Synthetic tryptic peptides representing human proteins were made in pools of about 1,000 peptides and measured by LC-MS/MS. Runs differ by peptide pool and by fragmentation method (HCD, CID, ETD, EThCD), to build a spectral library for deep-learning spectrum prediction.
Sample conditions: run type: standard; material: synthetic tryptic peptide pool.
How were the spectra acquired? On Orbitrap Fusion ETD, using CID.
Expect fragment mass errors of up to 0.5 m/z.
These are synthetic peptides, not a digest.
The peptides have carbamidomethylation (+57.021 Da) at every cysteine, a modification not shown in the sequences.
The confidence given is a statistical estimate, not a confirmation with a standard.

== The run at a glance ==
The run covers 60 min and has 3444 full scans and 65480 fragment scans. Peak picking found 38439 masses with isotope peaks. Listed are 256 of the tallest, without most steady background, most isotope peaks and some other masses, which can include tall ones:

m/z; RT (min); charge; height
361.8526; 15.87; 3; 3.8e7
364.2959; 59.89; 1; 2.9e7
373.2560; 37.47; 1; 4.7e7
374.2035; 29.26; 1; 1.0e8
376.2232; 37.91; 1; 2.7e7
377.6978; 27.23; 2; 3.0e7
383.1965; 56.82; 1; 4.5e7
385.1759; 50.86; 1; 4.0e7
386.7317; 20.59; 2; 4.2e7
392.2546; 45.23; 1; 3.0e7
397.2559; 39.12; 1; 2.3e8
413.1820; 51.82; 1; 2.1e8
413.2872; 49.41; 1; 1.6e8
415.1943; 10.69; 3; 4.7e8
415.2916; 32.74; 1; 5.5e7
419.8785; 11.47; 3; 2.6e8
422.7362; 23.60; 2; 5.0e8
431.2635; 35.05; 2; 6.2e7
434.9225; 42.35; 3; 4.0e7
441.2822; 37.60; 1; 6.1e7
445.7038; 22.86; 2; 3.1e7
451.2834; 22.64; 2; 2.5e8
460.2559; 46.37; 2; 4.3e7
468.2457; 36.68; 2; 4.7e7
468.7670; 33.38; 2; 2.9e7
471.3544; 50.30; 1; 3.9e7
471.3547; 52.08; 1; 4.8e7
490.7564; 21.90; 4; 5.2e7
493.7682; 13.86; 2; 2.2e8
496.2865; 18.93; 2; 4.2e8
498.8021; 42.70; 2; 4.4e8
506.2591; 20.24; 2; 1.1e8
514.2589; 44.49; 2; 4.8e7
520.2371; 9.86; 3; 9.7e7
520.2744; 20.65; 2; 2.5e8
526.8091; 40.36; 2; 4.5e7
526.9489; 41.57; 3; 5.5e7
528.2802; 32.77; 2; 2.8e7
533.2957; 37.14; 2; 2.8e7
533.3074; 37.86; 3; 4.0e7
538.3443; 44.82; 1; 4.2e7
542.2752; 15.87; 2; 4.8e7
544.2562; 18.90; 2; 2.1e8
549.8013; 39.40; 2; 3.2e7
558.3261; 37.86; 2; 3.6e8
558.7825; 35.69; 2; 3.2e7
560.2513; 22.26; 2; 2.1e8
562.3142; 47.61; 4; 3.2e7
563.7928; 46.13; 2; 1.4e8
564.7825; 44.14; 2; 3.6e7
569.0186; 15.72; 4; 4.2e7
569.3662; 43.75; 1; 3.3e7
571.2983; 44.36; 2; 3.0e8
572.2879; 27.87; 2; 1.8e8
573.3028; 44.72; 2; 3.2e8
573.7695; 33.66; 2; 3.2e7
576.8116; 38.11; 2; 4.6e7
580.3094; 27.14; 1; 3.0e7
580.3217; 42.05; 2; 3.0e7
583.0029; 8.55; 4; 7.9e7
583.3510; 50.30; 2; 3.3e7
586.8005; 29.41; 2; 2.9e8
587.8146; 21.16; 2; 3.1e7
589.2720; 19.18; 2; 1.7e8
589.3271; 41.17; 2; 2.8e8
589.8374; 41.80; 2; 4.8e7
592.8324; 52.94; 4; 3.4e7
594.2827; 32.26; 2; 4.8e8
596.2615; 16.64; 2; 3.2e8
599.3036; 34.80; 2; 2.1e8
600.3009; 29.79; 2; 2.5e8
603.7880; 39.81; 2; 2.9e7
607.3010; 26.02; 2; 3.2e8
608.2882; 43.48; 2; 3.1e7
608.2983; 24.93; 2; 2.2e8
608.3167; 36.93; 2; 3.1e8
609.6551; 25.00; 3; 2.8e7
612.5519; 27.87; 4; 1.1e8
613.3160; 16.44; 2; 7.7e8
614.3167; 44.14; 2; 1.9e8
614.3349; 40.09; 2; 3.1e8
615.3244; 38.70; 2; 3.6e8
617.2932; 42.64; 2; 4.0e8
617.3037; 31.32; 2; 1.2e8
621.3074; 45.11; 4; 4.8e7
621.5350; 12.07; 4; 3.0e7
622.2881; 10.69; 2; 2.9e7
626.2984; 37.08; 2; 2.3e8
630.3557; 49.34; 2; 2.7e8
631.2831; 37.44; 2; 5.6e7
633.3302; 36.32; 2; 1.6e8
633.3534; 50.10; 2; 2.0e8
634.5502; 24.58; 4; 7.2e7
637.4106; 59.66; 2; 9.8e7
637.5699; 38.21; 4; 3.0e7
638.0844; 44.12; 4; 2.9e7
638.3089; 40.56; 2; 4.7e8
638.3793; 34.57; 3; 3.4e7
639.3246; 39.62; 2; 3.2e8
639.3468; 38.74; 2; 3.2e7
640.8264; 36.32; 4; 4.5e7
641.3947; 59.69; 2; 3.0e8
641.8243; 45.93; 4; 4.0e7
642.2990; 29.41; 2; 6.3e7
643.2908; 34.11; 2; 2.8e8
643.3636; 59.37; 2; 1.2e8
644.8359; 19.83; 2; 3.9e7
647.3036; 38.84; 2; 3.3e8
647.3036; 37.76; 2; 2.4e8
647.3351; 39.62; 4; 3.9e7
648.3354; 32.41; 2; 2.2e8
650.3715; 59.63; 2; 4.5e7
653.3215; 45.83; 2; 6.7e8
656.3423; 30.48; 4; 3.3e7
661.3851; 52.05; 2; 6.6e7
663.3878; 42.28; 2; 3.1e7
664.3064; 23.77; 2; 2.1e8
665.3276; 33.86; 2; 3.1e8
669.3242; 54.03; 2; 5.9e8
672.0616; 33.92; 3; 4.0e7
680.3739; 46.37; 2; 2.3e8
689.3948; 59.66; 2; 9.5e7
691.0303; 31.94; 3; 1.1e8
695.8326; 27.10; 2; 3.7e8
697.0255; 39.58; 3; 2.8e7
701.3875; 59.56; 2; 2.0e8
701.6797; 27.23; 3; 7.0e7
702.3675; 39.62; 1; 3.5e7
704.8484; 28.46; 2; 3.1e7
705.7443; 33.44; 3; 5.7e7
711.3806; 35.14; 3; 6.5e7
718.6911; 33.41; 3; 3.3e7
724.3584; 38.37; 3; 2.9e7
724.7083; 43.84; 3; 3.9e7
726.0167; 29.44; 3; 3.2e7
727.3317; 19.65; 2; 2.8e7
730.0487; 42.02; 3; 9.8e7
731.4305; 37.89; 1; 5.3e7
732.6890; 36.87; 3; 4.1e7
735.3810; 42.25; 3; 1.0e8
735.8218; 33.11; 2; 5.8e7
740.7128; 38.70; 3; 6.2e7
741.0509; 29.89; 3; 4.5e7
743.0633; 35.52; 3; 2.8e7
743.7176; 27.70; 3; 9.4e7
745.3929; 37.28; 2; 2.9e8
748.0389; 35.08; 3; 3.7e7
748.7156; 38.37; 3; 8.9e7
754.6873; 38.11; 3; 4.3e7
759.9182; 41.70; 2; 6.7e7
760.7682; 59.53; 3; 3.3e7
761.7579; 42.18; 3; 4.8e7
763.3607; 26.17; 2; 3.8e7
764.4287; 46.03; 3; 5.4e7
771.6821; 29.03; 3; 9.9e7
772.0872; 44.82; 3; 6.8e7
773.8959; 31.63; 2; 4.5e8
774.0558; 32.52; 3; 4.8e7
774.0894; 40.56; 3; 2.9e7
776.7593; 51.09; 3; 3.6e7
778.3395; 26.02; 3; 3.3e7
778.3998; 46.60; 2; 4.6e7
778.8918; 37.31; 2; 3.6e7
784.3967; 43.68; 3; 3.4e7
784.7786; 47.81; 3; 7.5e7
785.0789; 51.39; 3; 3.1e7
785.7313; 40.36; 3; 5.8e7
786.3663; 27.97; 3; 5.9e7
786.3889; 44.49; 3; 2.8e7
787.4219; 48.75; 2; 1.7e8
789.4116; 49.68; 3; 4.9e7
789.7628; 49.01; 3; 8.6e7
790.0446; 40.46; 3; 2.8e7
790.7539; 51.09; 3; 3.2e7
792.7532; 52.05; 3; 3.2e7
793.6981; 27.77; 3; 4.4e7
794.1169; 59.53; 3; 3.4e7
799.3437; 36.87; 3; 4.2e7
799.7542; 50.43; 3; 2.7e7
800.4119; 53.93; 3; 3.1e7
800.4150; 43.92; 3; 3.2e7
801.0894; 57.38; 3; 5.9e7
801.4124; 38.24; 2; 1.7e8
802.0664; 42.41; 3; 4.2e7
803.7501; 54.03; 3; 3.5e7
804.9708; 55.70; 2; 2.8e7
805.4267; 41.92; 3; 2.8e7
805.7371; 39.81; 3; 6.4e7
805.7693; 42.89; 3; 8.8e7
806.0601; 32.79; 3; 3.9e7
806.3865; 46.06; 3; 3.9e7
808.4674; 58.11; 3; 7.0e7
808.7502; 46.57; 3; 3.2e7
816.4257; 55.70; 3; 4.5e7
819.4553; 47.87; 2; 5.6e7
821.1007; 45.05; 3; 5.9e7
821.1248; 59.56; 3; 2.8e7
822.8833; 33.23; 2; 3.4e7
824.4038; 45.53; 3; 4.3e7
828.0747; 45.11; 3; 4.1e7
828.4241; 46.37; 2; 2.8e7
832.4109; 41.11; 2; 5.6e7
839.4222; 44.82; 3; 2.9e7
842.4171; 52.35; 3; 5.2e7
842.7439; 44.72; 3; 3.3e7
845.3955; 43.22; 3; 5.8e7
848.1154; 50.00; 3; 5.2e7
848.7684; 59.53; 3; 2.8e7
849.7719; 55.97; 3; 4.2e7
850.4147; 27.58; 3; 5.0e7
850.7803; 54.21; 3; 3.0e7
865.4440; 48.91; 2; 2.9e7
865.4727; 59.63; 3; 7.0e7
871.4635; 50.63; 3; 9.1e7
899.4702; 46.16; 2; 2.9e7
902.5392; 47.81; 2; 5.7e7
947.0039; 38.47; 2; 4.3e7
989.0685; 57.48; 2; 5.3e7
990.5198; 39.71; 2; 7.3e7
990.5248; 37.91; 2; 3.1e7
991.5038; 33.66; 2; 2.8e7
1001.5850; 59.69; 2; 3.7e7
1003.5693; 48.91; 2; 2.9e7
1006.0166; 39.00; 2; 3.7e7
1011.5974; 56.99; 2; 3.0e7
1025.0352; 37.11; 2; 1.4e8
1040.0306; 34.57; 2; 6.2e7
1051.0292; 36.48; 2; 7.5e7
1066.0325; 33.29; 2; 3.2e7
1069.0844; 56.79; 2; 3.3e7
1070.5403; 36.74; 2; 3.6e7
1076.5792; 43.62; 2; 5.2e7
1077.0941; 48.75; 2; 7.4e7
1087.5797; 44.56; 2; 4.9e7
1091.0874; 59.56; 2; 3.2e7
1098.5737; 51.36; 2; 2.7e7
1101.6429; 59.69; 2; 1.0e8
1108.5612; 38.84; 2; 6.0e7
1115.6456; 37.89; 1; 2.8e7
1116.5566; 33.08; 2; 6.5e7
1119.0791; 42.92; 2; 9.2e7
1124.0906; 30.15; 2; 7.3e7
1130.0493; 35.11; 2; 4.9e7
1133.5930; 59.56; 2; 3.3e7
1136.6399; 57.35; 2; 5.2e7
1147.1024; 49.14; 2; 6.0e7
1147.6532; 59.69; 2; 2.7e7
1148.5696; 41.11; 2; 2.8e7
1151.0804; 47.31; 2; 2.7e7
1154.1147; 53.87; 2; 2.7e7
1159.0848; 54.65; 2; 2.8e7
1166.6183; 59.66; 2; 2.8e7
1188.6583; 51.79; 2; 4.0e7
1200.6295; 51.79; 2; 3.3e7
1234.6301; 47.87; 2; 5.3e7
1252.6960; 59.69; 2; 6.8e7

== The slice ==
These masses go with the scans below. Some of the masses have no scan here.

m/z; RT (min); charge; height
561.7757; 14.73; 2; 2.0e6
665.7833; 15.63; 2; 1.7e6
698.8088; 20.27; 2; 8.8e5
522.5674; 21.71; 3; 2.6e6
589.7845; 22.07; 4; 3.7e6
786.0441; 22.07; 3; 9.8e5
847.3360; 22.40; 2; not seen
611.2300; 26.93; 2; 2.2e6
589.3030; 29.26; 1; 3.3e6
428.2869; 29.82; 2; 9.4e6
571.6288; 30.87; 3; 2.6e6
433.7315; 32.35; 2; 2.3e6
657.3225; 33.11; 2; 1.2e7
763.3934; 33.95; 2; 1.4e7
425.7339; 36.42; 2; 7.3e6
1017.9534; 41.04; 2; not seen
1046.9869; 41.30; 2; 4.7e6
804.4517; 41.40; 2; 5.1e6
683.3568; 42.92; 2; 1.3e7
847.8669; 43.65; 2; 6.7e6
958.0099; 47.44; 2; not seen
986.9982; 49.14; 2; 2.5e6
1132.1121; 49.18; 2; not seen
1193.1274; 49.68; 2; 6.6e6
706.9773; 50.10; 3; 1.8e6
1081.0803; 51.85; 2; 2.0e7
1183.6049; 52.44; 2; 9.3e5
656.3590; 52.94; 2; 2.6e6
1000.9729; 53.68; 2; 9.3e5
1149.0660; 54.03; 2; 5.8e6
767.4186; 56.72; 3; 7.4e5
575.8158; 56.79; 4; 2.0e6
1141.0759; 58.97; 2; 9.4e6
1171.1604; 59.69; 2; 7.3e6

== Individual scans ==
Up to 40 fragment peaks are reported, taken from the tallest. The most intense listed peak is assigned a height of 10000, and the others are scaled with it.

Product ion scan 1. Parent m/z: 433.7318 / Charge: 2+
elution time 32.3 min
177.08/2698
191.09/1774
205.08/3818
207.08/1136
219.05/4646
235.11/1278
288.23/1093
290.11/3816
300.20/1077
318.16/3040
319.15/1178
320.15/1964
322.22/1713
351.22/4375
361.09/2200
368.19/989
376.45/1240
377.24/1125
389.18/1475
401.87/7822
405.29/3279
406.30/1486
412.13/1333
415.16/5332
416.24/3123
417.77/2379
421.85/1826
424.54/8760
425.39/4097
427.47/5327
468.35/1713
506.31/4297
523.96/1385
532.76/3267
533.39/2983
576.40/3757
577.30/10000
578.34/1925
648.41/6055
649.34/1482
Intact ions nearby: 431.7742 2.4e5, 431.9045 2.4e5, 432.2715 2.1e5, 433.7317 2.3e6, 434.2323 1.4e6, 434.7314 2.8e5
Leading candidate: M(ox)AAAALRF [99%]
Annotated peaks: y2 +RF at 322.22; y4 +AL at 506.31; y5 +A at 577.30; y6 +A at 648.41; b2 +M(ox)A at 219.05; b3 +A at 290.11; b4 +A at 361.09; a2 at 191.09; precursor-18^2 at 424.54; y5 M+1 at 578.34; y6 M+1 at 649.34

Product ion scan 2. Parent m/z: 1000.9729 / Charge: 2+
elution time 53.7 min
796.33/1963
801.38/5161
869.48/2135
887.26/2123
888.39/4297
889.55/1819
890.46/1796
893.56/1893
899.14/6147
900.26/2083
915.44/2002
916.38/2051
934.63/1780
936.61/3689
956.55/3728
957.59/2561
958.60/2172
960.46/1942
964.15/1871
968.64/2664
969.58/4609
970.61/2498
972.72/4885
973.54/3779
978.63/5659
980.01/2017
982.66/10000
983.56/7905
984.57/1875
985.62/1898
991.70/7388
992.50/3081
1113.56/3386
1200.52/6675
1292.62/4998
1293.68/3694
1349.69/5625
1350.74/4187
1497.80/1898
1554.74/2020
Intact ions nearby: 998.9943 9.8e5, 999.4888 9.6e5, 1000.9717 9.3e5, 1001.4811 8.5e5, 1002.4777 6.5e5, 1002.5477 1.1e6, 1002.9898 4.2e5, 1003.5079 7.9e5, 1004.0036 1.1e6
Leading candidate: DYFGLLFQESPEQKNW [90%]
Annotated peaks: y6 at 801.38; y7 +S at 888.39; y10 +FQE at 1292.62; b9 at 1113.56; b10 +S at 1200.52; b13 +PEQ at 1554.74; b15^2 +KN at 899.14; y15-18^2 at 934.63; precursor-18^2 at 991.70; y7 M+1 at 889.55; y10 M+1 at 1293.68

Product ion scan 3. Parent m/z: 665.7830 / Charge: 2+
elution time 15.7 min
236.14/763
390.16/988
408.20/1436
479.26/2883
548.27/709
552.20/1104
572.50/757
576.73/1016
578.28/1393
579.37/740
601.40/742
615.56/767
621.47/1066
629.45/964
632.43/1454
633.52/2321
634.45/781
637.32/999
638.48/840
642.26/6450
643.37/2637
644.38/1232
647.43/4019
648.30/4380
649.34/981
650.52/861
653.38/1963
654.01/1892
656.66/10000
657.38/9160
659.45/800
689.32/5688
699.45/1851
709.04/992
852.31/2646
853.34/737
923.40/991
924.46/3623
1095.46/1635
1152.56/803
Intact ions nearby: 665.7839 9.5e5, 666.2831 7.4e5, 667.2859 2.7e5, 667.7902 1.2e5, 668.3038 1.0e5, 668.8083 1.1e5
Leading candidate: GGGHVAYGPQGNGC [99%]
Annotated peaks: y2 +GC at 236.14; y6 at 632.43; y7 +G at 689.32; y8 +Y at 852.31; y9 +A at 923.40; y13^2 at 637.32; b5 at 408.20; b6 +A at 479.26; b7 +Y at 642.26; b8 +G at 699.45; b10 +PQ at 924.46; b12 +GN at 1095.46; b12^2 at 548.27; b13 +G at 1152.56; b5-18 or y4-17 at 390.16; precursor-18^2 at 656.66; b7 M+1 at 643.37; y8 M+1 at 853.34

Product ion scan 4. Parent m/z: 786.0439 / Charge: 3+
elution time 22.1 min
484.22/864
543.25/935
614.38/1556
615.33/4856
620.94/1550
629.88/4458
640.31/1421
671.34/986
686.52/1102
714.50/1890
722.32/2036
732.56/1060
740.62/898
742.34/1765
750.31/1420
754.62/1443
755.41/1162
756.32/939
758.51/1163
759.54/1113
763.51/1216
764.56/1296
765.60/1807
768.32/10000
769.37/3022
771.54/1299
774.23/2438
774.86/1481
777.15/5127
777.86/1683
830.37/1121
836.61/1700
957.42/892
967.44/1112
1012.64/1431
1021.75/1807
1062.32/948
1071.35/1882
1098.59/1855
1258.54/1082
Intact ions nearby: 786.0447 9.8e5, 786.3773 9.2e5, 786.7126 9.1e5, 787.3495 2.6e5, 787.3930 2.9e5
Leading candidate: NTVEQLHYIPGHHTCYTASK [99%]
Annotated peaks: y7 at 830.37; y8 +H at 967.44; y11 +PGH at 1258.54; y11^2 at 629.88; y13^2 +YI at 768.32; y14^2 +H at 836.61; y17^2 +EQL at 1021.75; y18^2 +V at 1071.35; y18^3 at 714.50; b9 at 1098.59; y11-18^2 at 620.94; y17-18^2 at 1012.64; y8^2 or b8-18^2 at 484.22; y12^2 or b12-18^2 at 686.52; y16^2 or a8 at 957.42; b18^2 or y18-18^2 at 1062.32

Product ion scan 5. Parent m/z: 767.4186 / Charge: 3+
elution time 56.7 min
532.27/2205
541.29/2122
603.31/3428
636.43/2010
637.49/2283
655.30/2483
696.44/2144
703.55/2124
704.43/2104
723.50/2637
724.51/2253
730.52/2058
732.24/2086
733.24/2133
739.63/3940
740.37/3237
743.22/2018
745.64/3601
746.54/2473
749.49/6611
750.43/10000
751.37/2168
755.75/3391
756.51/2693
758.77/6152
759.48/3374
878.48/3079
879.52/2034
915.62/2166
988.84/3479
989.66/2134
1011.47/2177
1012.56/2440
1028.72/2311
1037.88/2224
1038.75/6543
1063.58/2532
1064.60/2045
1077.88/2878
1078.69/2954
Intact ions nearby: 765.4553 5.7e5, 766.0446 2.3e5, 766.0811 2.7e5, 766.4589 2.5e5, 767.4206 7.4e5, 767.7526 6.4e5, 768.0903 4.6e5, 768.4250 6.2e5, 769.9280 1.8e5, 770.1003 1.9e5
Leading candidate: PQVFHLLLDLLDAENHQAVK [90%]
Annotated peaks: y6 at 696.44; y9 +DAE at 1011.47; y13^2 at 733.24; y17^2 at 988.84; b9 at 1063.58; b9^2 at 532.27; b19^2 at 1077.88; b11-18^2 at 636.43; b9 M+1 at 1064.60

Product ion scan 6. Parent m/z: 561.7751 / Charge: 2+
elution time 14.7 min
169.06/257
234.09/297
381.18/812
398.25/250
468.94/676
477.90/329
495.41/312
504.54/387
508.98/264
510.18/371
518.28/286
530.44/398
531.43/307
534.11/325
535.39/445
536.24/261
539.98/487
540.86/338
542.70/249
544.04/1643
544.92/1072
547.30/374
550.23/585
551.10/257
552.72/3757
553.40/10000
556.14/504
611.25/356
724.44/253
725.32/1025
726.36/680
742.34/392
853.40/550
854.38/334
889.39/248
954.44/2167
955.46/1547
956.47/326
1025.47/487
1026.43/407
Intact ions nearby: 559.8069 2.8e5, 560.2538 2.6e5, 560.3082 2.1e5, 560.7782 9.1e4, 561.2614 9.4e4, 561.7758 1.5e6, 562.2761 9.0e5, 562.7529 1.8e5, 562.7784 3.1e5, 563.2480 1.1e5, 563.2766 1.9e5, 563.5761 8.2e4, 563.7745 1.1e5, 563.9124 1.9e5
Leading candidate: PATQNTEFSK [99%]
Annotated peaks: y2 +SK at 234.09; y4 +EF at 510.18; y5 +T at 611.25; y6 +N at 725.32; y7 +Q at 853.40; y8 +T at 954.44; y8^2 at 477.90; y9 +A at 1025.47; b2 +PA at 169.06; b4 +TQ at 398.25; b7 +NTE at 742.34; b8 +F at 889.39; b7-18 at 724.44; y3 or b4-17 at 381.18; precursor-18^2 at 552.72; y7 M+1 at 854.38; y8 M+1 at 955.46

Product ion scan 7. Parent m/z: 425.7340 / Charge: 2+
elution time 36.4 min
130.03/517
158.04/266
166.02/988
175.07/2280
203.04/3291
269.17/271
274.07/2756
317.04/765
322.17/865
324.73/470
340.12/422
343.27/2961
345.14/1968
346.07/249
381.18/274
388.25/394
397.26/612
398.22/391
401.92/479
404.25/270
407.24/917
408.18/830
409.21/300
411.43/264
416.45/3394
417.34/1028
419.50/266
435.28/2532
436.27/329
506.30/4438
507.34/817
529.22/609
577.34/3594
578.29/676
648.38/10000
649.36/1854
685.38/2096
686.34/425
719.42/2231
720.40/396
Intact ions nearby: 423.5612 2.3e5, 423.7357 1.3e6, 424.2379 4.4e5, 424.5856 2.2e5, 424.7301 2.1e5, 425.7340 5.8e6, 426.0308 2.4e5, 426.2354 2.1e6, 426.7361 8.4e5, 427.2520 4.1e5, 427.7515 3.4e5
Relative to scan 1, the neutral mass is about 16.00 Da lighter. Recurring here: scan 1's y2, y4, y5 and y6. Shifted by that mass: that scan's b2 to 203.04, b3 to 274.07, b4 to 345.14.
Leading candidate: MAAAALRF [99%]
Annotated peaks: y1 +F at 166.02; y2 +R at 322.17; y3 +L at 435.28; y4 +A at 506.30; y5 +A at 577.34; y6 +A at 648.38; y6^2 at 324.73; y7 +A at 719.42; b2 +MA at 203.04; b3 +A at 274.07; b4 +A at 345.14; b6 +AL at 529.22; b7 +R at 685.38; b7^2 at 343.27; a2 at 175.07; a5 at 388.25; precursor-18^2 at 416.45; y3 M+1 at 436.27; y4 M+1 at 507.34; y5 M+1 at 578.29; y6 M+1 at 649.36; b7 M+1 at 686.34; y7 M+1 at 720.40

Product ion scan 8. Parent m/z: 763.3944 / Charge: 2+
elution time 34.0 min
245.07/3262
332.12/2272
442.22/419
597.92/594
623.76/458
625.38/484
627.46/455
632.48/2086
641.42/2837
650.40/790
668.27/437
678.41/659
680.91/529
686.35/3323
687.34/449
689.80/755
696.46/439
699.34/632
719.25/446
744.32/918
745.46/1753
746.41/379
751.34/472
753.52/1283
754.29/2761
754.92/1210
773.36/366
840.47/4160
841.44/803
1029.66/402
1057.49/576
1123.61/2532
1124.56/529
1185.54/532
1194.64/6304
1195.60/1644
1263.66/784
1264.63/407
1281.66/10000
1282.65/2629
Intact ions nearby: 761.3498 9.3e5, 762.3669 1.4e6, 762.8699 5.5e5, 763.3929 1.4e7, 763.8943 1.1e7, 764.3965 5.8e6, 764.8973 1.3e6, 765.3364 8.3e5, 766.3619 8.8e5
Leading candidate: GLGLQRQSPWASPE [99%]
Annotated peaks: y2 +PE at 245.07; y3 +S at 332.12; y6 +PWA at 686.35; y7 +S at 773.36; y9 +RQ at 1057.49; y10 +Q at 1185.54; y12^2 +GL at 678.41; b6 at 625.38; b7 +Q at 753.52; b8 +S at 840.47; b10 +PW at 1123.61; b11 +A at 1194.64; b11^2 at 597.92; b12 +S at 1281.66; y6-18 at 668.27; b12-18 at 1263.66; b12-18^2 at 632.48; precursor-18^2 at 754.29; y6 M+1 at 687.34; b8 M+1 at 841.44; b10 M+1 at 1124.56; b11 M+1 at 1195.60; b12 M+1 at 1282.65

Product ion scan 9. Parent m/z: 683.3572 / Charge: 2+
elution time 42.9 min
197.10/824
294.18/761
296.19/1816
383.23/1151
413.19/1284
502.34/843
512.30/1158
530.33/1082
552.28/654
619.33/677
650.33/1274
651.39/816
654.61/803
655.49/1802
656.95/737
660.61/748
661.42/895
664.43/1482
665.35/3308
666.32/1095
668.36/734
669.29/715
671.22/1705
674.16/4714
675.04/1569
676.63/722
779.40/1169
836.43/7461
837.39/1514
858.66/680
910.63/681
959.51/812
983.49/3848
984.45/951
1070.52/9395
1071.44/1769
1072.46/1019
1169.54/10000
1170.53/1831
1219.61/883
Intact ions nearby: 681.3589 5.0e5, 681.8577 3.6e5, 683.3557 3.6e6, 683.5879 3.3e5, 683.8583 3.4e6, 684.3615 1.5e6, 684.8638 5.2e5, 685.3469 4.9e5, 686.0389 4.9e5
Leading candidate: PVVSFGENELFK [99%]
Annotated peaks: y2 +FK at 294.18; y5 +NEL at 650.33; y6 +E at 779.40; y7 +G at 836.43; y8 +F at 983.49; y9 +S at 1070.52; y10 +V at 1169.54; b2 +PV at 197.10; b3 +V at 296.19; b4 +S at 383.23; b5 +F at 530.33; b9 at 959.51; b11 +LF at 1219.61; b5-18 at 512.30; a5 at 502.34; precursor-18^2 at 674.16; y7 M+1 at 837.39; y8 M+1 at 984.45; y9 M+1 at 1071.44; y10 M+1 at 1170.53

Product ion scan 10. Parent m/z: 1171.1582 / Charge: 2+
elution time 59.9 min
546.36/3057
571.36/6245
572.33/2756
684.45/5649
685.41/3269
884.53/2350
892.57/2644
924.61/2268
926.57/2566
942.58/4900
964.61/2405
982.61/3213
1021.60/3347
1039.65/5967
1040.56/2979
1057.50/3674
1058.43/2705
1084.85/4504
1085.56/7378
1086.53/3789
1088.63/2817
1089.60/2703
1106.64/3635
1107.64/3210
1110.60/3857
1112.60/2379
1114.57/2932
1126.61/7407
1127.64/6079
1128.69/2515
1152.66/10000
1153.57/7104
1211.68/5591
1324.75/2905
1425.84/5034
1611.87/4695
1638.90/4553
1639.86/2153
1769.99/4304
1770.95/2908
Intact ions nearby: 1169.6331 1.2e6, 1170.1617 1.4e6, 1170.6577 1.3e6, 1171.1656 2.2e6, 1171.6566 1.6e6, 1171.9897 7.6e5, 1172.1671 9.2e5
Leading candidate: TAPFSILWTLTNYLYLLALK [85%]; or none of these [15%]
Annotated peaks: y9 at 1110.60; y10 +T at 1211.68; y11 +L at 1324.75; y12 +T at 1425.84; y13 +W at 1611.87; y18^2 at 1085.56; b10-18 at 1112.60

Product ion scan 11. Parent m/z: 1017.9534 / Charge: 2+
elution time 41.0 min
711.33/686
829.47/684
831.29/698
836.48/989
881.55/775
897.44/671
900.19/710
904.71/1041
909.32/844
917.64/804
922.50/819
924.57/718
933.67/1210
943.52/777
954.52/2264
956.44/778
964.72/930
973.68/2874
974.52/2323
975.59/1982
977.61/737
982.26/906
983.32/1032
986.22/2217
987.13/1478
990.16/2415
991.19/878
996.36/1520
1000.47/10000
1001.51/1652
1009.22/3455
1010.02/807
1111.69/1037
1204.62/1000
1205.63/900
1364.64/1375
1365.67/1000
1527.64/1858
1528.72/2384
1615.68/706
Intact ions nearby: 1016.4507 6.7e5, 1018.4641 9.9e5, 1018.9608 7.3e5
Leading candidate: ALEAALAAGLHDACYSSDEA [90%]
Annotated peaks: y7 at 831.29; b8 at 711.33; b10 +GL at 881.55; b13 +HDA at 1204.62; b14 +C at 1364.64; b15 +Y at 1527.64; b11-18 at 1000.47; b19^2 or y19-18^2 at 973.68; precursor-18^2 at 1009.22; b11-18 M+1 at 1001.51; b13 M+1 at 1205.63; b14 M+1 at 1365.67

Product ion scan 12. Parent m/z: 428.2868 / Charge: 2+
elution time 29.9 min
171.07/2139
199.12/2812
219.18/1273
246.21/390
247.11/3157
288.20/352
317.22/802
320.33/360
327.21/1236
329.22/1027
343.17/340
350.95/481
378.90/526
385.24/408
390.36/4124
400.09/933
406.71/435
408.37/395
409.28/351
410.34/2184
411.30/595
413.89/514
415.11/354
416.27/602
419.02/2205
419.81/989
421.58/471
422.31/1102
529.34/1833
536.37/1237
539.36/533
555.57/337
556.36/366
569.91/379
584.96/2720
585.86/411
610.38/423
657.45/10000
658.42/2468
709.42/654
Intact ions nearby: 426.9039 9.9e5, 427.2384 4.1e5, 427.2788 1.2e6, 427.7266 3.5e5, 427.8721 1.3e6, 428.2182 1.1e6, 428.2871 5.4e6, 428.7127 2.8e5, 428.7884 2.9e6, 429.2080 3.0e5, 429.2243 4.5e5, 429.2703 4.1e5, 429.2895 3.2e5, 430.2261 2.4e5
Leading candidate: VVQVLAVK [99%]
Annotated peaks: y2 +VK at 246.21; y3 +A at 317.22; y5 +VL at 529.34; y6 +Q at 657.45; y6^2 at 329.22; y7^2 +V at 378.90; b2 +VV at 199.12; b3 +Q at 327.21; b5 +VL at 539.36; b6 +A at 610.38; b7 +V at 709.42; b4-18 at 408.37; a2 at 171.07; y6 M+1 at 658.42

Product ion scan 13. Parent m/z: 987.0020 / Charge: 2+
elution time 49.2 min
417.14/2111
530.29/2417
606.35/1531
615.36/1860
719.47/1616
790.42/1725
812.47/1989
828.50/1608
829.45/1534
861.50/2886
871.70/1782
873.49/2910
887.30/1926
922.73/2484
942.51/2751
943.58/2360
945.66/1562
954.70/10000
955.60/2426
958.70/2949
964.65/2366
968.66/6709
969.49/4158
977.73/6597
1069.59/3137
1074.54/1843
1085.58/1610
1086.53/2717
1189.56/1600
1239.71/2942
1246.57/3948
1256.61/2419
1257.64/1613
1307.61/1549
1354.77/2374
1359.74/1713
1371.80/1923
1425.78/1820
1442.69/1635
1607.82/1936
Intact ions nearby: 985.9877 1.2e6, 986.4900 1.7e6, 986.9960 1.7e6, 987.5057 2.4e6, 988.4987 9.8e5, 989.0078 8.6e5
Leading candidate: no peptide assigned

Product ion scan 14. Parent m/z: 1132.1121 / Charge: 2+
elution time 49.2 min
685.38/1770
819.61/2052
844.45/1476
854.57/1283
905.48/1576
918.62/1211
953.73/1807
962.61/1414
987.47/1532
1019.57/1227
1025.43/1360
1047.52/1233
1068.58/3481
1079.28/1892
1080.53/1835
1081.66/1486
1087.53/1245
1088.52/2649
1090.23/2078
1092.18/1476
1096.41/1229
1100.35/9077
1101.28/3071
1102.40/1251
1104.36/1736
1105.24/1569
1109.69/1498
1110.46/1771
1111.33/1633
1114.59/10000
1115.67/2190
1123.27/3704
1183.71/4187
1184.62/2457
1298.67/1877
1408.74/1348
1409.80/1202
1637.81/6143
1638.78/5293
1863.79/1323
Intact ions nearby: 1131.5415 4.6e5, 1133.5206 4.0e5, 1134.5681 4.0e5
Leading candidate: LLSAGALPNQDPVNCLQIALR [60%]; or none of these [40%]
Annotated peaks: y8 at 987.47; y10 +PV at 1183.71; y11 +D at 1298.67; y14 +PNQ at 1637.81; y14^2 at 819.61; y9-18 at 1068.58; y12-18 at 1408.74; precursor-18^2 at 1123.27; y10 M+1 at 1184.62; y12-18 M+1 at 1409.80; y14 M+1 at 1638.78

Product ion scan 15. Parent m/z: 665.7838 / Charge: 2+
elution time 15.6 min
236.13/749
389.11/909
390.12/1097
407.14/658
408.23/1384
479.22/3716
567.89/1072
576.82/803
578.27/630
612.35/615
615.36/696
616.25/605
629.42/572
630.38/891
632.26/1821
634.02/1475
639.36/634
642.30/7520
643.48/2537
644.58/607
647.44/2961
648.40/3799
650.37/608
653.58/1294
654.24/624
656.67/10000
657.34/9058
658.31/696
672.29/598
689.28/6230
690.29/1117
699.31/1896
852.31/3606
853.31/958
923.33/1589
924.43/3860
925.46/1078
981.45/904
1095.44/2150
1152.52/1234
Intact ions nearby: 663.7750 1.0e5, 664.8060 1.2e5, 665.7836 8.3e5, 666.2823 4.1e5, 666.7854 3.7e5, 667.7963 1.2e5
The same precursor as scan 3 and at about the same time. The peaks in common include that scan's b10, b12, b13, y2, y6, y7, y8 and y9.
Leading candidate: GGGHVAYGPQGNGC [99%]
Annotated peaks: y2 +GC at 236.13; y4 +GN at 407.14; y6 +PQ at 632.26; y7 +G at 689.28; y8 +Y at 852.31; y9 +A at 923.33; b5 at 408.23; b6 +A at 479.22; b7 +Y at 642.30; b8 +G at 699.31; b10 +PQ at 924.43; b11 +G at 981.45; b12 +N at 1095.44; b13 +G at 1152.52; b13^2 at 576.82; y4-18 at 389.11; y6-17 at 615.36; y7-17 at 672.29; y4-17 or b5-18 at 390.12; precursor-18^2 at 656.67; b7 M+1 at 643.48; y7 M+1 at 690.29; y8 M+1 at 853.31; b10 M+1 at 925.46

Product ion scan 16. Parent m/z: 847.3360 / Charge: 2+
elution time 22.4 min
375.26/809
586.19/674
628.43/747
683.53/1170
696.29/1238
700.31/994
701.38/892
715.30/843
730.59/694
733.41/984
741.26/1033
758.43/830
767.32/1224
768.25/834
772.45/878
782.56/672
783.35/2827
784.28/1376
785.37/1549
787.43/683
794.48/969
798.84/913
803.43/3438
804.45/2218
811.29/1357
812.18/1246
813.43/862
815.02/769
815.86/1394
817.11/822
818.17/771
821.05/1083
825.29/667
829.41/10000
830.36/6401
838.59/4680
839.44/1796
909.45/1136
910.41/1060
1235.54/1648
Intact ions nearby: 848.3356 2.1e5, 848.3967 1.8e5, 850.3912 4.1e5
Leading candidate: ESEEYM(ox)AAADEYNR [90%]
Annotated peaks: y5 at 696.29; y8 +AAA at 909.45; b6 at 785.37; y6 or b6-18 at 767.32; precursor-18^2 at 838.59

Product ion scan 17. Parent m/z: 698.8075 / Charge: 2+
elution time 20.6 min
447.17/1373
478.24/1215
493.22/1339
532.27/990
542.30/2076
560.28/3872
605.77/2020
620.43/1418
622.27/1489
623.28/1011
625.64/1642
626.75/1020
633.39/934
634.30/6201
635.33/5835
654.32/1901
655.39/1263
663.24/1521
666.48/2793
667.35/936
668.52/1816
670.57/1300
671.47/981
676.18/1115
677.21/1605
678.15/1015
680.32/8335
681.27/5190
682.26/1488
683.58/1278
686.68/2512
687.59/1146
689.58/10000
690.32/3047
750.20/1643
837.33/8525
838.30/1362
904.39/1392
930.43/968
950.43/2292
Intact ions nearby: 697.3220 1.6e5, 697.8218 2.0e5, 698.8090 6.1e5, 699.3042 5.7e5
Leading candidate: ADM(ox)LISQEGCEK [99%]
Annotated peaks: y4 at 493.22; y5 +E at 622.27; y6 +Q at 750.20; y7 +S at 837.33; y8 +I at 950.43; y10^2 +M(ox)L at 605.77; y11^2 +D at 663.24; b4 at 447.17; b5 +I at 560.28; b8 +SQE at 904.39; b5-18 at 542.30; a5 or y9^2 at 532.27; precursor-18^2 at 689.58; y7 M+1 at 838.30

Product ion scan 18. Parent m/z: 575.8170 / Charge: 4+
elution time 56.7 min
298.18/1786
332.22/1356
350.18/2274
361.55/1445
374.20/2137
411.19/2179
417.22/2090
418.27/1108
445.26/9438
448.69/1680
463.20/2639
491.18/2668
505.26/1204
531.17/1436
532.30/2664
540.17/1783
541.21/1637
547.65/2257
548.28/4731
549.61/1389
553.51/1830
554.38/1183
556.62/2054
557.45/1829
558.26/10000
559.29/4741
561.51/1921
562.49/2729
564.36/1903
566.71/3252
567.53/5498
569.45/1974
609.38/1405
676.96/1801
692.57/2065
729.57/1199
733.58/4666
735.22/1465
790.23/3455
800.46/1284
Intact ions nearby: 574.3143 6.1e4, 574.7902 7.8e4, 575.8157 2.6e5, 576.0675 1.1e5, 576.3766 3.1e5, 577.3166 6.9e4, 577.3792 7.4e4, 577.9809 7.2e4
Leading candidate: PQVFHLLLDLLDAENHQAVK [99%]
Annotated peaks: y4 at 445.26; y12^2 at 676.96; y13^2 +L at 733.58; y14^2 +L at 790.23; b5 at 609.38; b9^2 at 532.30; y5-18 at 564.36

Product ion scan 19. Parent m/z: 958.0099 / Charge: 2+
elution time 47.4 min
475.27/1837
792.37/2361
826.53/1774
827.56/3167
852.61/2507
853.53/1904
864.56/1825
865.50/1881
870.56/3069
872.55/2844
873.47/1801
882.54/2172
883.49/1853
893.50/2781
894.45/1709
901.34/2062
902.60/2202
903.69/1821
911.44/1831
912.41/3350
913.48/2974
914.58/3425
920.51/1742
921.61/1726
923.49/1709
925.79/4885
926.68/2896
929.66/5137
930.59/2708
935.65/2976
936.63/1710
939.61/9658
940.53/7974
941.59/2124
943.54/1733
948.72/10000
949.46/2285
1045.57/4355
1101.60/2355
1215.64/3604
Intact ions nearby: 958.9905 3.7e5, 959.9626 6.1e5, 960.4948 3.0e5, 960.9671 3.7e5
Leading candidate: no reliable match

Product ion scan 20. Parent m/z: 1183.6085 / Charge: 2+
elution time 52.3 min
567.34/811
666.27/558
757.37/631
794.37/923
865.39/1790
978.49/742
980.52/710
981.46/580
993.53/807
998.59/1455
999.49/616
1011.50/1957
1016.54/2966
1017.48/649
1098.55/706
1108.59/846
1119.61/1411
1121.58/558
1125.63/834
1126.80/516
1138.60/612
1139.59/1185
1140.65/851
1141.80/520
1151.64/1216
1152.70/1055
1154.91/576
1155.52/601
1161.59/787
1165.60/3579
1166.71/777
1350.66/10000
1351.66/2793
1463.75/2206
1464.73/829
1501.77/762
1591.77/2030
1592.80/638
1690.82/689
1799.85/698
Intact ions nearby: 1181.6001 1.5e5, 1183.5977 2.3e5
Leading candidate: SSLTSAEVQLPQFLAQVDNYR [99%]
Annotated peaks: y4 at 567.34; y5 +V at 666.27; y6 +Q at 794.37; y7 +A at 865.39; y8 +L at 978.49; y9 +F at 1125.63; y11 +PQ at 1350.66; y12 +L at 1463.75; y13 +Q at 1591.77; y14 +V at 1690.82; b10 at 1016.54; b14 at 1501.77; b17 +AQV at 1799.85; y9-17 at 1108.59; y17-18^2 at 980.52; b8-18 at 757.37; b10-18 at 998.59; b10 M+1 at 1017.48; y9 M+1 at 1126.80; y11 M+1 at 1351.66; y12 M+1 at 1464.73; y13 M+1 at 1592.80

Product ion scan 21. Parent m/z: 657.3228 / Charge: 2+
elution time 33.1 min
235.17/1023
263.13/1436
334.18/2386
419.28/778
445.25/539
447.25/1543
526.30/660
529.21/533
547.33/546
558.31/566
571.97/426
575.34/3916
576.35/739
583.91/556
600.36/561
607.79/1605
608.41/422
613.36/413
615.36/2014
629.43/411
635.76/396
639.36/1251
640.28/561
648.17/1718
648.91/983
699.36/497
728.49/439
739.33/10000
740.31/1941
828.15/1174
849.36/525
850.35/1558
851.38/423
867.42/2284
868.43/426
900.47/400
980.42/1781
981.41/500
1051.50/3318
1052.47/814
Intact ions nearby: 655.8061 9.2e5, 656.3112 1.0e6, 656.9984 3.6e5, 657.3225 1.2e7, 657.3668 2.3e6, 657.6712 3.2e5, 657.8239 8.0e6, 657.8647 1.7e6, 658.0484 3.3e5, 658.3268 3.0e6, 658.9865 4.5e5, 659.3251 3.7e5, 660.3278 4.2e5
Leading candidate: VYALQPLDHEE [99%]
Annotated peaks: y4 at 529.21; y6 +PL at 739.33; y7 +Q at 867.42; y8 +L at 980.42; y9 +A at 1051.50; y9^2 at 526.30; y10^2 +Y at 607.79; b2 +VY at 263.13; b3 +A at 334.18; b4 +L at 447.25; b5 +Q at 575.34; b8 +PLD at 900.47; y7-18 at 849.36; y7-17 at 850.35; b5-17 at 558.31; a2 at 235.17; a4 at 419.28; a5 at 547.33; precursor-18^2 at 648.17; b5 M+1 at 576.35; y6 M+1 at 740.31; y7-17 M+1 at 851.38; y7 M+1 at 868.43; y8 M+1 at 981.41; y9 M+1 at 1052.47

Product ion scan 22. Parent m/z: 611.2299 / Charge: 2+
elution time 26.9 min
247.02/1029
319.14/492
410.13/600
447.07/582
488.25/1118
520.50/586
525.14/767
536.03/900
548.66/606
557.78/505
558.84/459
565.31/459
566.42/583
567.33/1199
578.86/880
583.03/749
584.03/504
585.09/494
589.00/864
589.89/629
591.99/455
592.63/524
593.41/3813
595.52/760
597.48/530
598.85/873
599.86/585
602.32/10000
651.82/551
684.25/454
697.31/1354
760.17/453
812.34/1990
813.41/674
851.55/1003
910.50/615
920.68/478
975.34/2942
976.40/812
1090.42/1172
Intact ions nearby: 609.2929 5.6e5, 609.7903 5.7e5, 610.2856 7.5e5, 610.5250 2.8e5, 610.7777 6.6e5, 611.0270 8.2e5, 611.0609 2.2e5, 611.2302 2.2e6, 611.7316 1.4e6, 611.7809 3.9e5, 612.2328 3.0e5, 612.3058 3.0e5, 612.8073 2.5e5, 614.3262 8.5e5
Leading candidate: MDYDSYQHY [99%]
Annotated peaks: y2 +HY at 319.14; y3 +Q at 447.07; y5 +SY at 697.31; y6 +D at 812.34; y7 +Y at 975.34; y7^2 at 488.25; y8 +D at 1090.42; b2 +MD at 247.02; b3 +Y at 410.13; b4 +D at 525.14; precursor-18^2 at 602.32; y6 M+1 at 813.41; y7 M+1 at 976.40

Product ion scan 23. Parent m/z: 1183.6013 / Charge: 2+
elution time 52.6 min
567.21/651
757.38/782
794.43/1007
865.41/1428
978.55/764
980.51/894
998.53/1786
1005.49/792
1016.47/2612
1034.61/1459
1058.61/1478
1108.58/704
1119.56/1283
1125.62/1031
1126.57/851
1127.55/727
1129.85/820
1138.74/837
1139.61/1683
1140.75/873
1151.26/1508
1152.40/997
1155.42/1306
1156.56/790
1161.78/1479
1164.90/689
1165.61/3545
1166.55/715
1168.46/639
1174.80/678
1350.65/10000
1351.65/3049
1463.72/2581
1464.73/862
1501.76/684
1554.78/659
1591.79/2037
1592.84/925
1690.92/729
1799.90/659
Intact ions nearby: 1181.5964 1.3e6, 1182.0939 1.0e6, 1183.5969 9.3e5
The same precursor as scan 20 and at about the same time. Shared peaks include scan 20's y6, y7, y8, y9, y11, y12, y13 and y14.
Leading candidate: SSLTSAEVQLPQFLAQVDNYR [99%]
Annotated peaks: y4 at 567.21; y6 +QV at 794.43; y7 +A at 865.41; y8 +L at 978.55; y9 +F at 1125.62; y11 +PQ at 1350.65; y12 +L at 1463.72; y13 +Q at 1591.79; y14 +V at 1690.92; b10 at 1016.47; b14 at 1501.76; b17 +AQV at 1799.90; y9-17 at 1108.58; y17-18^2 at 980.51; b8-18 at 757.38; b10-18 at 998.53; b15-18 at 1554.78; precursor-18^2 at 1174.80; y9 M+1 at 1126.57; y11 M+1 at 1351.65; y12 M+1 at 1464.73; y13 M+1 at 1592.84

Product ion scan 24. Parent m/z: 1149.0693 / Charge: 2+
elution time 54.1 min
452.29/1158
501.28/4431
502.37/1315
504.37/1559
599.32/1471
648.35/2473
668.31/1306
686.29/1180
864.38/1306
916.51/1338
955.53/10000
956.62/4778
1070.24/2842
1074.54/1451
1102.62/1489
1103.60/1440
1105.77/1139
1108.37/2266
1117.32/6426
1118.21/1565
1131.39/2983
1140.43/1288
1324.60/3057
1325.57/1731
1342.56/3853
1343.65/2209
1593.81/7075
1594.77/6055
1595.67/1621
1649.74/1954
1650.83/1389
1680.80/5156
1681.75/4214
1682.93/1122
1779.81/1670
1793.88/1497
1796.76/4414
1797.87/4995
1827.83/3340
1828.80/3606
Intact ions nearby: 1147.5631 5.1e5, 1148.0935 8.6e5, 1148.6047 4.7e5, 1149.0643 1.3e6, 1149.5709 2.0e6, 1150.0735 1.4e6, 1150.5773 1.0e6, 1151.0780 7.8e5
Leading candidate: TGPTIFSPFCSM(ox)PPLFPTVGK [90%]
Annotated peaks: y5 at 501.28; y6 +F at 648.35; y9 +PPL at 955.53; y10 +M(ox) at 1102.62; y14 at 1593.81; y15 +S at 1680.80; y16 +F at 1827.83; y19^2 +PTI at 1070.24; b10 at 1108.37; b12 +SM(ox) at 1342.56; b15 +PPL at 1649.74; b16 +F at 1796.76; b5-18 at 452.29; b6-18 at 599.32; b7-18 at 686.29; b12-18 at 1324.60; b16-17 at 1779.81; y5 M+1 at 502.37; y9 M+1 at 956.62; b12-18 M+1 at 1325.57; b12 M+1 at 1343.65; y14 M+1 at 1594.77; b15 M+1 at 1650.83; y15 M+1 at 1681.75; b16 M+1 at 1797.87; y16 M+1 at 1828.80

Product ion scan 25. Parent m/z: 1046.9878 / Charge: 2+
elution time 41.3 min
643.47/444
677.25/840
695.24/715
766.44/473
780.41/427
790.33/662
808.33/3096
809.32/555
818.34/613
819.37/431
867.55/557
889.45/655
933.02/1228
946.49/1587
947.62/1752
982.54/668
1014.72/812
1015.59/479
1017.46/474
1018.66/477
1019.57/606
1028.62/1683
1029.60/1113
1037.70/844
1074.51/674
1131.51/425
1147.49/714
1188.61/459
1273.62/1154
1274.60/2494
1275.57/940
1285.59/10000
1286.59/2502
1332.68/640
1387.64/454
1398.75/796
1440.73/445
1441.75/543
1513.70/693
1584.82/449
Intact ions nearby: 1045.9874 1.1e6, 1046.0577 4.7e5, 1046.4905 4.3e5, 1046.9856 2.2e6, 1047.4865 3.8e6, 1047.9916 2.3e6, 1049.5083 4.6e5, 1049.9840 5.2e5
Leading candidate: DIMGYDLPGGGAGPATEACLK [99%]
Annotated peaks: y8 at 889.45; y9 +G at 946.49; y10 +A at 1017.46; y11 +G at 1074.51; y12 +G at 1131.51; y13 +G at 1188.61; y14 +P at 1285.59; y14^2 at 643.47; y15 +L at 1398.75; y16 +D at 1513.70; y18^2 +GY at 867.55; y19^2 +M at 933.02; b6 at 695.24; b7 +L at 808.33; b10 +PGG at 1019.57; b12 +GA at 1147.49; b6-18 at 677.25; b7-18 at 790.33; b17-18 at 1584.82; a7 at 780.41; a14 at 1273.62; precursor-18^2 at 1037.70; b7 M+1 at 809.32; y14 M+1 at 1286.59

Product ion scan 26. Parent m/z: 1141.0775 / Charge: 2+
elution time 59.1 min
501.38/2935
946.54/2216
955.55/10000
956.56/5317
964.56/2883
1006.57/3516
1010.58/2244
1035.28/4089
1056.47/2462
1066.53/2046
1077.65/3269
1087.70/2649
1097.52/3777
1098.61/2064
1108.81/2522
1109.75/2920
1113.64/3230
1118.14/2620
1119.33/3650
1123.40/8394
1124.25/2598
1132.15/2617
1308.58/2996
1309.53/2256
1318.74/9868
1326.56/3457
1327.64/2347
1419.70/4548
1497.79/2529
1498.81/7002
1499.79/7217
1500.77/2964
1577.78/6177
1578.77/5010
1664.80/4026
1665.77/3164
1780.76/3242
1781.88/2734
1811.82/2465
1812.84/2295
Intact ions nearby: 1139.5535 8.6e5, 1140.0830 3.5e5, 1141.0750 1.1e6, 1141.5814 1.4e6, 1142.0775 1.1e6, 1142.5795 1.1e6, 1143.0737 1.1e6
Against scan 24, this peptide measures about 15.98 Da lighter. Recurring here: scan 24's y5 and y9. Shifted by that mass: scan 24's b12 to 1326.56, b16 to 1780.76, y14 to 1577.78, y15 to 1664.80, y16 to 1811.82.
Leading candidate: TGPTIFSPFCSMPPLFPTVGK [90%]
Annotated peaks: y5 at 501.38; y9 at 955.55; y14 at 1577.78; y15 +S at 1664.80; y16 +F at 1811.82; b12 at 1326.56; b16 at 1780.76; b12-18 at 1308.58; precursor-18^2 at 1132.15; y9 M+1 at 956.56; b12-18 M+1 at 1309.53; b12 M+1 at 1327.64; y14 M+1 at 1578.77; y15 M+1 at 1665.77; b16 M+1 at 1781.88; y16 M+1 at 1812.84

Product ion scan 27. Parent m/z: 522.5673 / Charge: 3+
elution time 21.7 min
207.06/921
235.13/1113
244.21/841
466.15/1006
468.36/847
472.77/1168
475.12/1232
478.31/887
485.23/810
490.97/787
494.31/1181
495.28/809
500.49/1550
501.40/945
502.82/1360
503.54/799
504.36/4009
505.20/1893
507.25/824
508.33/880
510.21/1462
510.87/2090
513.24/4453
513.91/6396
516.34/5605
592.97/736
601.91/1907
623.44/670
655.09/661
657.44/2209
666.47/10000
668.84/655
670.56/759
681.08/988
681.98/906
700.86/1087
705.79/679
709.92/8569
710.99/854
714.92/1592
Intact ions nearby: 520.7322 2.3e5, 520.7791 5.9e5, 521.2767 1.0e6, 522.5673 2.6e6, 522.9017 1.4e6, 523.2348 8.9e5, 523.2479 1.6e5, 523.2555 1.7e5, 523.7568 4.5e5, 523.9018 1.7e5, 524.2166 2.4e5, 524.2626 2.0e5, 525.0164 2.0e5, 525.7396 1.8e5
Leading candidate: FSEEEFSNQSHPK [99%]
Annotated peaks: y2 +PK at 244.21; y4 +SH at 468.36; y8^2 at 472.77; y10^2 +EE at 601.91; y11^2 +E at 666.47; y12^2 +S at 709.92; b2 +FS at 235.13; b4-18 at 475.12; a2 at 207.06

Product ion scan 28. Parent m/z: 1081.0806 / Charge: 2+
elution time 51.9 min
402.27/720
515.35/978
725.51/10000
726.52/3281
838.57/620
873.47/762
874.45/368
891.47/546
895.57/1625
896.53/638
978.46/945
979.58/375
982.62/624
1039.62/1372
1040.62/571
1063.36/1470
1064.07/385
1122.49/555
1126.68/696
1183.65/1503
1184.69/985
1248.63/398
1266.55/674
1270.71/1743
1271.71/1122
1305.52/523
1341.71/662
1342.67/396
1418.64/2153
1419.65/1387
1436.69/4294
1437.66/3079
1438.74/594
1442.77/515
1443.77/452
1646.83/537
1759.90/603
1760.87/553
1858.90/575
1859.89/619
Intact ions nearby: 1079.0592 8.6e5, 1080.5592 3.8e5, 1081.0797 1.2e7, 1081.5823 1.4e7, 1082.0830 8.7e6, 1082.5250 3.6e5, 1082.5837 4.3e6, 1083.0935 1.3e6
Leading candidate: DLIYDVTASGSGSGLPLLVQR [99%]
Annotated peaks: y3 +VQR at 402.27; y4 +L at 515.35; y6 +PL at 725.51; y7 +L at 838.57; y8 +G at 895.57; y9 +S at 982.62; y10 +G at 1039.62; y11 +S at 1126.68; y12 +G at 1183.65; y13 +S at 1270.71; y14 +A at 1341.71; y15 +T at 1442.77; b8 at 891.47; b9 +S at 978.46; b11 +GS at 1122.49; b13 +GS at 1266.55; b15 +GL at 1436.69; b17 +PL at 1646.83; b18 +L at 1759.90; b19 +V at 1858.90; b8-18 at 873.47; b13-18 at 1248.63; b14-18 at 1305.52; b15-18 at 1418.64; y6 M+1 at 726.52; y8 M+1 at 896.53; b9 M+1 at 979.58; y10 M+1 at 1040.62; y12 M+1 at 1184.69; y13 M+1 at 1271.71; y14 M+1 at 1342.67; b15-18 M+1 at 1419.65; b15 M+1 at 1437.66; y15 M+1 at 1443.77; b18 M+1 at 1760.87; b19 M+1 at 1859.89

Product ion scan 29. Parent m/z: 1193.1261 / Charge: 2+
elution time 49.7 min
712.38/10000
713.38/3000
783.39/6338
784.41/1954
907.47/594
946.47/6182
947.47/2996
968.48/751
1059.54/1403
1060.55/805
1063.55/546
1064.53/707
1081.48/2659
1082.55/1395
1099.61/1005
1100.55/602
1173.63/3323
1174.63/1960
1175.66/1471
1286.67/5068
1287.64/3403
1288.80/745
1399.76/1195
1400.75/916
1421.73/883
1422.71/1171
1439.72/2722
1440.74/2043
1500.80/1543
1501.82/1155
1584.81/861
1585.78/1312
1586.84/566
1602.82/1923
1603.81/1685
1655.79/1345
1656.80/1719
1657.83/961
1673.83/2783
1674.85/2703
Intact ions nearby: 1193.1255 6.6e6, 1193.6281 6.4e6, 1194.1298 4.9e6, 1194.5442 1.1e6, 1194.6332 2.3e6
Leading candidate: GSIQQEELTILNIYAPNTGAPR [90%]
Annotated peaks: y7 at 712.38; y8 +A at 783.39; y9 +Y at 946.47; y10 +I at 1059.54; y11 +N at 1173.63; y12 +L at 1286.67; y13 +I at 1399.76; y14 +T at 1500.80; y19^2 at 1064.53; b10 at 1099.61; b13 +LNI at 1439.72; b14 +Y at 1602.82; b15 +A at 1673.83; b9-18 at 968.48; b10-18 at 1081.48; b13-18 at 1421.73; b13-17 at 1422.71; b14-18 at 1584.81; b14-17 at 1585.78; b15-18 at 1655.79; b15-17 at 1656.80; y7 M+1 at 713.38; y8 M+1 at 784.41; y9 M+1 at 947.47; y10 M+1 at 1060.55; b10 M+1 at 1100.55; y11 M+1 at 1174.63; y12 M+1 at 1287.64; y13 M+1 at 1400.75; b13 M+1 at 1440.74; y14 M+1 at 1501.82; b14-17 M+1 at 1586.84; b14 M+1 at 1603.81; b15-17 M+1 at 1657.83; b15 M+1 at 1674.85

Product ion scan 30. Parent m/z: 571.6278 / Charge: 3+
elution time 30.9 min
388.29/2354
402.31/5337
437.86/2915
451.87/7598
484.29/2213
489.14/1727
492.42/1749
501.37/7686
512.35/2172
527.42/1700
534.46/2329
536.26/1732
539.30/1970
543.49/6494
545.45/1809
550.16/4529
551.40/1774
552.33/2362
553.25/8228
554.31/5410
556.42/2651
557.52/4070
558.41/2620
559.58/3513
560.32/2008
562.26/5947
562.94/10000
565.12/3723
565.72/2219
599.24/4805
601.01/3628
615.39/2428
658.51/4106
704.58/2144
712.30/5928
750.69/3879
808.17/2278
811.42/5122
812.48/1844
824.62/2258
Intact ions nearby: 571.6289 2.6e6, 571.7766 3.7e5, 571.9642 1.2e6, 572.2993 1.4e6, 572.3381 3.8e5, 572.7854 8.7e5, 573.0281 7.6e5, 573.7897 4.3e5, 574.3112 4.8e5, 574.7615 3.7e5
Leading candidate: SGTAHIHVVVLDVNDH [90%]
Annotated peaks: y4 at 484.29; y5 +D at 599.24; y6 +L at 712.30; y7 +V at 811.42; b8^2 at 402.31; b9^2 +V at 451.87; b10^2 +V at 501.37; b12^2 +LD at 615.39; b10-18^2 at 492.42; a6 at 539.30; y7 M+1 at 812.48

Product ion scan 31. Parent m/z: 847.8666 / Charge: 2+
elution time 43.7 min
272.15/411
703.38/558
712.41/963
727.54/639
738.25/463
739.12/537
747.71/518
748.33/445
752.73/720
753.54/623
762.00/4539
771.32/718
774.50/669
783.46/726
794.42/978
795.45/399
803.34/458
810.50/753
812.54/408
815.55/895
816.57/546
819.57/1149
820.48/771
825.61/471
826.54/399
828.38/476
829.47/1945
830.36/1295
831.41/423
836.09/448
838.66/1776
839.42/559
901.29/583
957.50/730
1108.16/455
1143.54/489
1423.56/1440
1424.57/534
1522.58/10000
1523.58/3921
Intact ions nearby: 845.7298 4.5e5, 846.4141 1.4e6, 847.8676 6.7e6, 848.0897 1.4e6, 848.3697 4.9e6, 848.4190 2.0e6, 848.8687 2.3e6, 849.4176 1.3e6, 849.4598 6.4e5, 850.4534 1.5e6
Leading candidate: DCEFWYSLHGQVPG [90%]
Annotated peaks: y3 +VPG at 272.15; y8 at 794.42; y9 +Y at 957.50; y10 +W at 1143.54; b5 at 738.25; b6 +Y at 901.29; b11 at 1423.56; b11^2 at 712.41; b12 +V at 1522.58; b12^2 at 762.00; precursor-18^2 at 838.66; y8 M+1 at 795.45; b11 M+1 at 1424.57; b12 M+1 at 1523.58

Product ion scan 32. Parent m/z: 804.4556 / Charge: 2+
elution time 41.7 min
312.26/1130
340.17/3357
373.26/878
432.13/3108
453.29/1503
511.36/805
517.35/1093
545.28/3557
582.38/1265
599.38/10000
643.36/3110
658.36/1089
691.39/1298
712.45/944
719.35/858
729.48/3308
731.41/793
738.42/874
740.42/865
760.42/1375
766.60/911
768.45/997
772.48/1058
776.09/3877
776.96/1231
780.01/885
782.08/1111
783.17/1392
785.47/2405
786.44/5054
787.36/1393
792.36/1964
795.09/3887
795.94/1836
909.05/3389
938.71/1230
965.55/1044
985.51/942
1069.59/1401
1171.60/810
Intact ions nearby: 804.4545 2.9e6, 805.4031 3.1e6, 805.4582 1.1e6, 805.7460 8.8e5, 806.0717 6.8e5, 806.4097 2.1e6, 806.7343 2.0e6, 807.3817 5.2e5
Leading candidate: LPIISVDNLPPASSGK [35%]; or none of these [65%]
Annotated peaks: y7 at 643.36; y10 +DNL at 985.51; y12 +SV at 1171.60; b7 at 738.42; b9 +NL at 965.55; b15^2 at 731.41; precursor-18^2 at 795.09

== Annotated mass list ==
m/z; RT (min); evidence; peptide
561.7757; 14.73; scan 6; PATQNTEFSK
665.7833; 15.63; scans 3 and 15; GGGHVAYGPQGNGC
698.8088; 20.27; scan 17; ADM(ox)LISQEGCEK
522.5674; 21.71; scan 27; FSEEEFSNQSHPK
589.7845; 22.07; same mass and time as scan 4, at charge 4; NTVEQLHYIPGHHTCYTASK
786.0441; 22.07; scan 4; NTVEQLHYIPGHHTCYTASK
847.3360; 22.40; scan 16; ESEEYM(ox)AAADEYNR
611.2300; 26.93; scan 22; MDYDSYQHY
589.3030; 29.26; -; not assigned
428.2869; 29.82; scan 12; VVQVLAVK
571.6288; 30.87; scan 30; SGTAHIHVVVLDVNDH
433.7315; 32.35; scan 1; M(ox)AAAALRF
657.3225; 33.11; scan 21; VYALQPLDHEE
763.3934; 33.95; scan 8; GLGLQRQSPWASPE
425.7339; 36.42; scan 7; MAAAALRF
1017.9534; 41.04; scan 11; ALEAALAAGLHDACYSSDEA
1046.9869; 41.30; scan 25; DIMGYDLPGGGAGPATEACLK
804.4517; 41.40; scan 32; LPIISVDNLPPASSGK (only a guess)
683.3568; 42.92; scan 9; PVVSFGENELFK
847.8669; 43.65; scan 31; DCEFWYSLHGQVPG
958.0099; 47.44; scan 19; not assigned
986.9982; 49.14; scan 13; not assigned
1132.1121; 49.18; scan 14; LLSAGALPNQDPVNCLQIALR (uncertain)
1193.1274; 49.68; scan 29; GSIQQEELTILNIYAPNTGAPR
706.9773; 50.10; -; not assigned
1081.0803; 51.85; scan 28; DLIYDVTASGSGSGLPLLVQR
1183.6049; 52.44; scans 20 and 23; SSLTSAEVQLPQFLAQVDNYR
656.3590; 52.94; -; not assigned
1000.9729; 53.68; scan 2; DYFGLLFQESPEQKNW
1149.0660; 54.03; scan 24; TGPTIFSPFCSM(ox)PPLFPTVGK
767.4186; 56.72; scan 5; PQVFHLLLDLLDAENHQAVK
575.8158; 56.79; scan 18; PQVFHLLLDLLDAENHQAVK
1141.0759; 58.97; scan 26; TGPTIFSPFCSMPPLFPTVGK
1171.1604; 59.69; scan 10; TAPFSILWTLTNYLYLLALK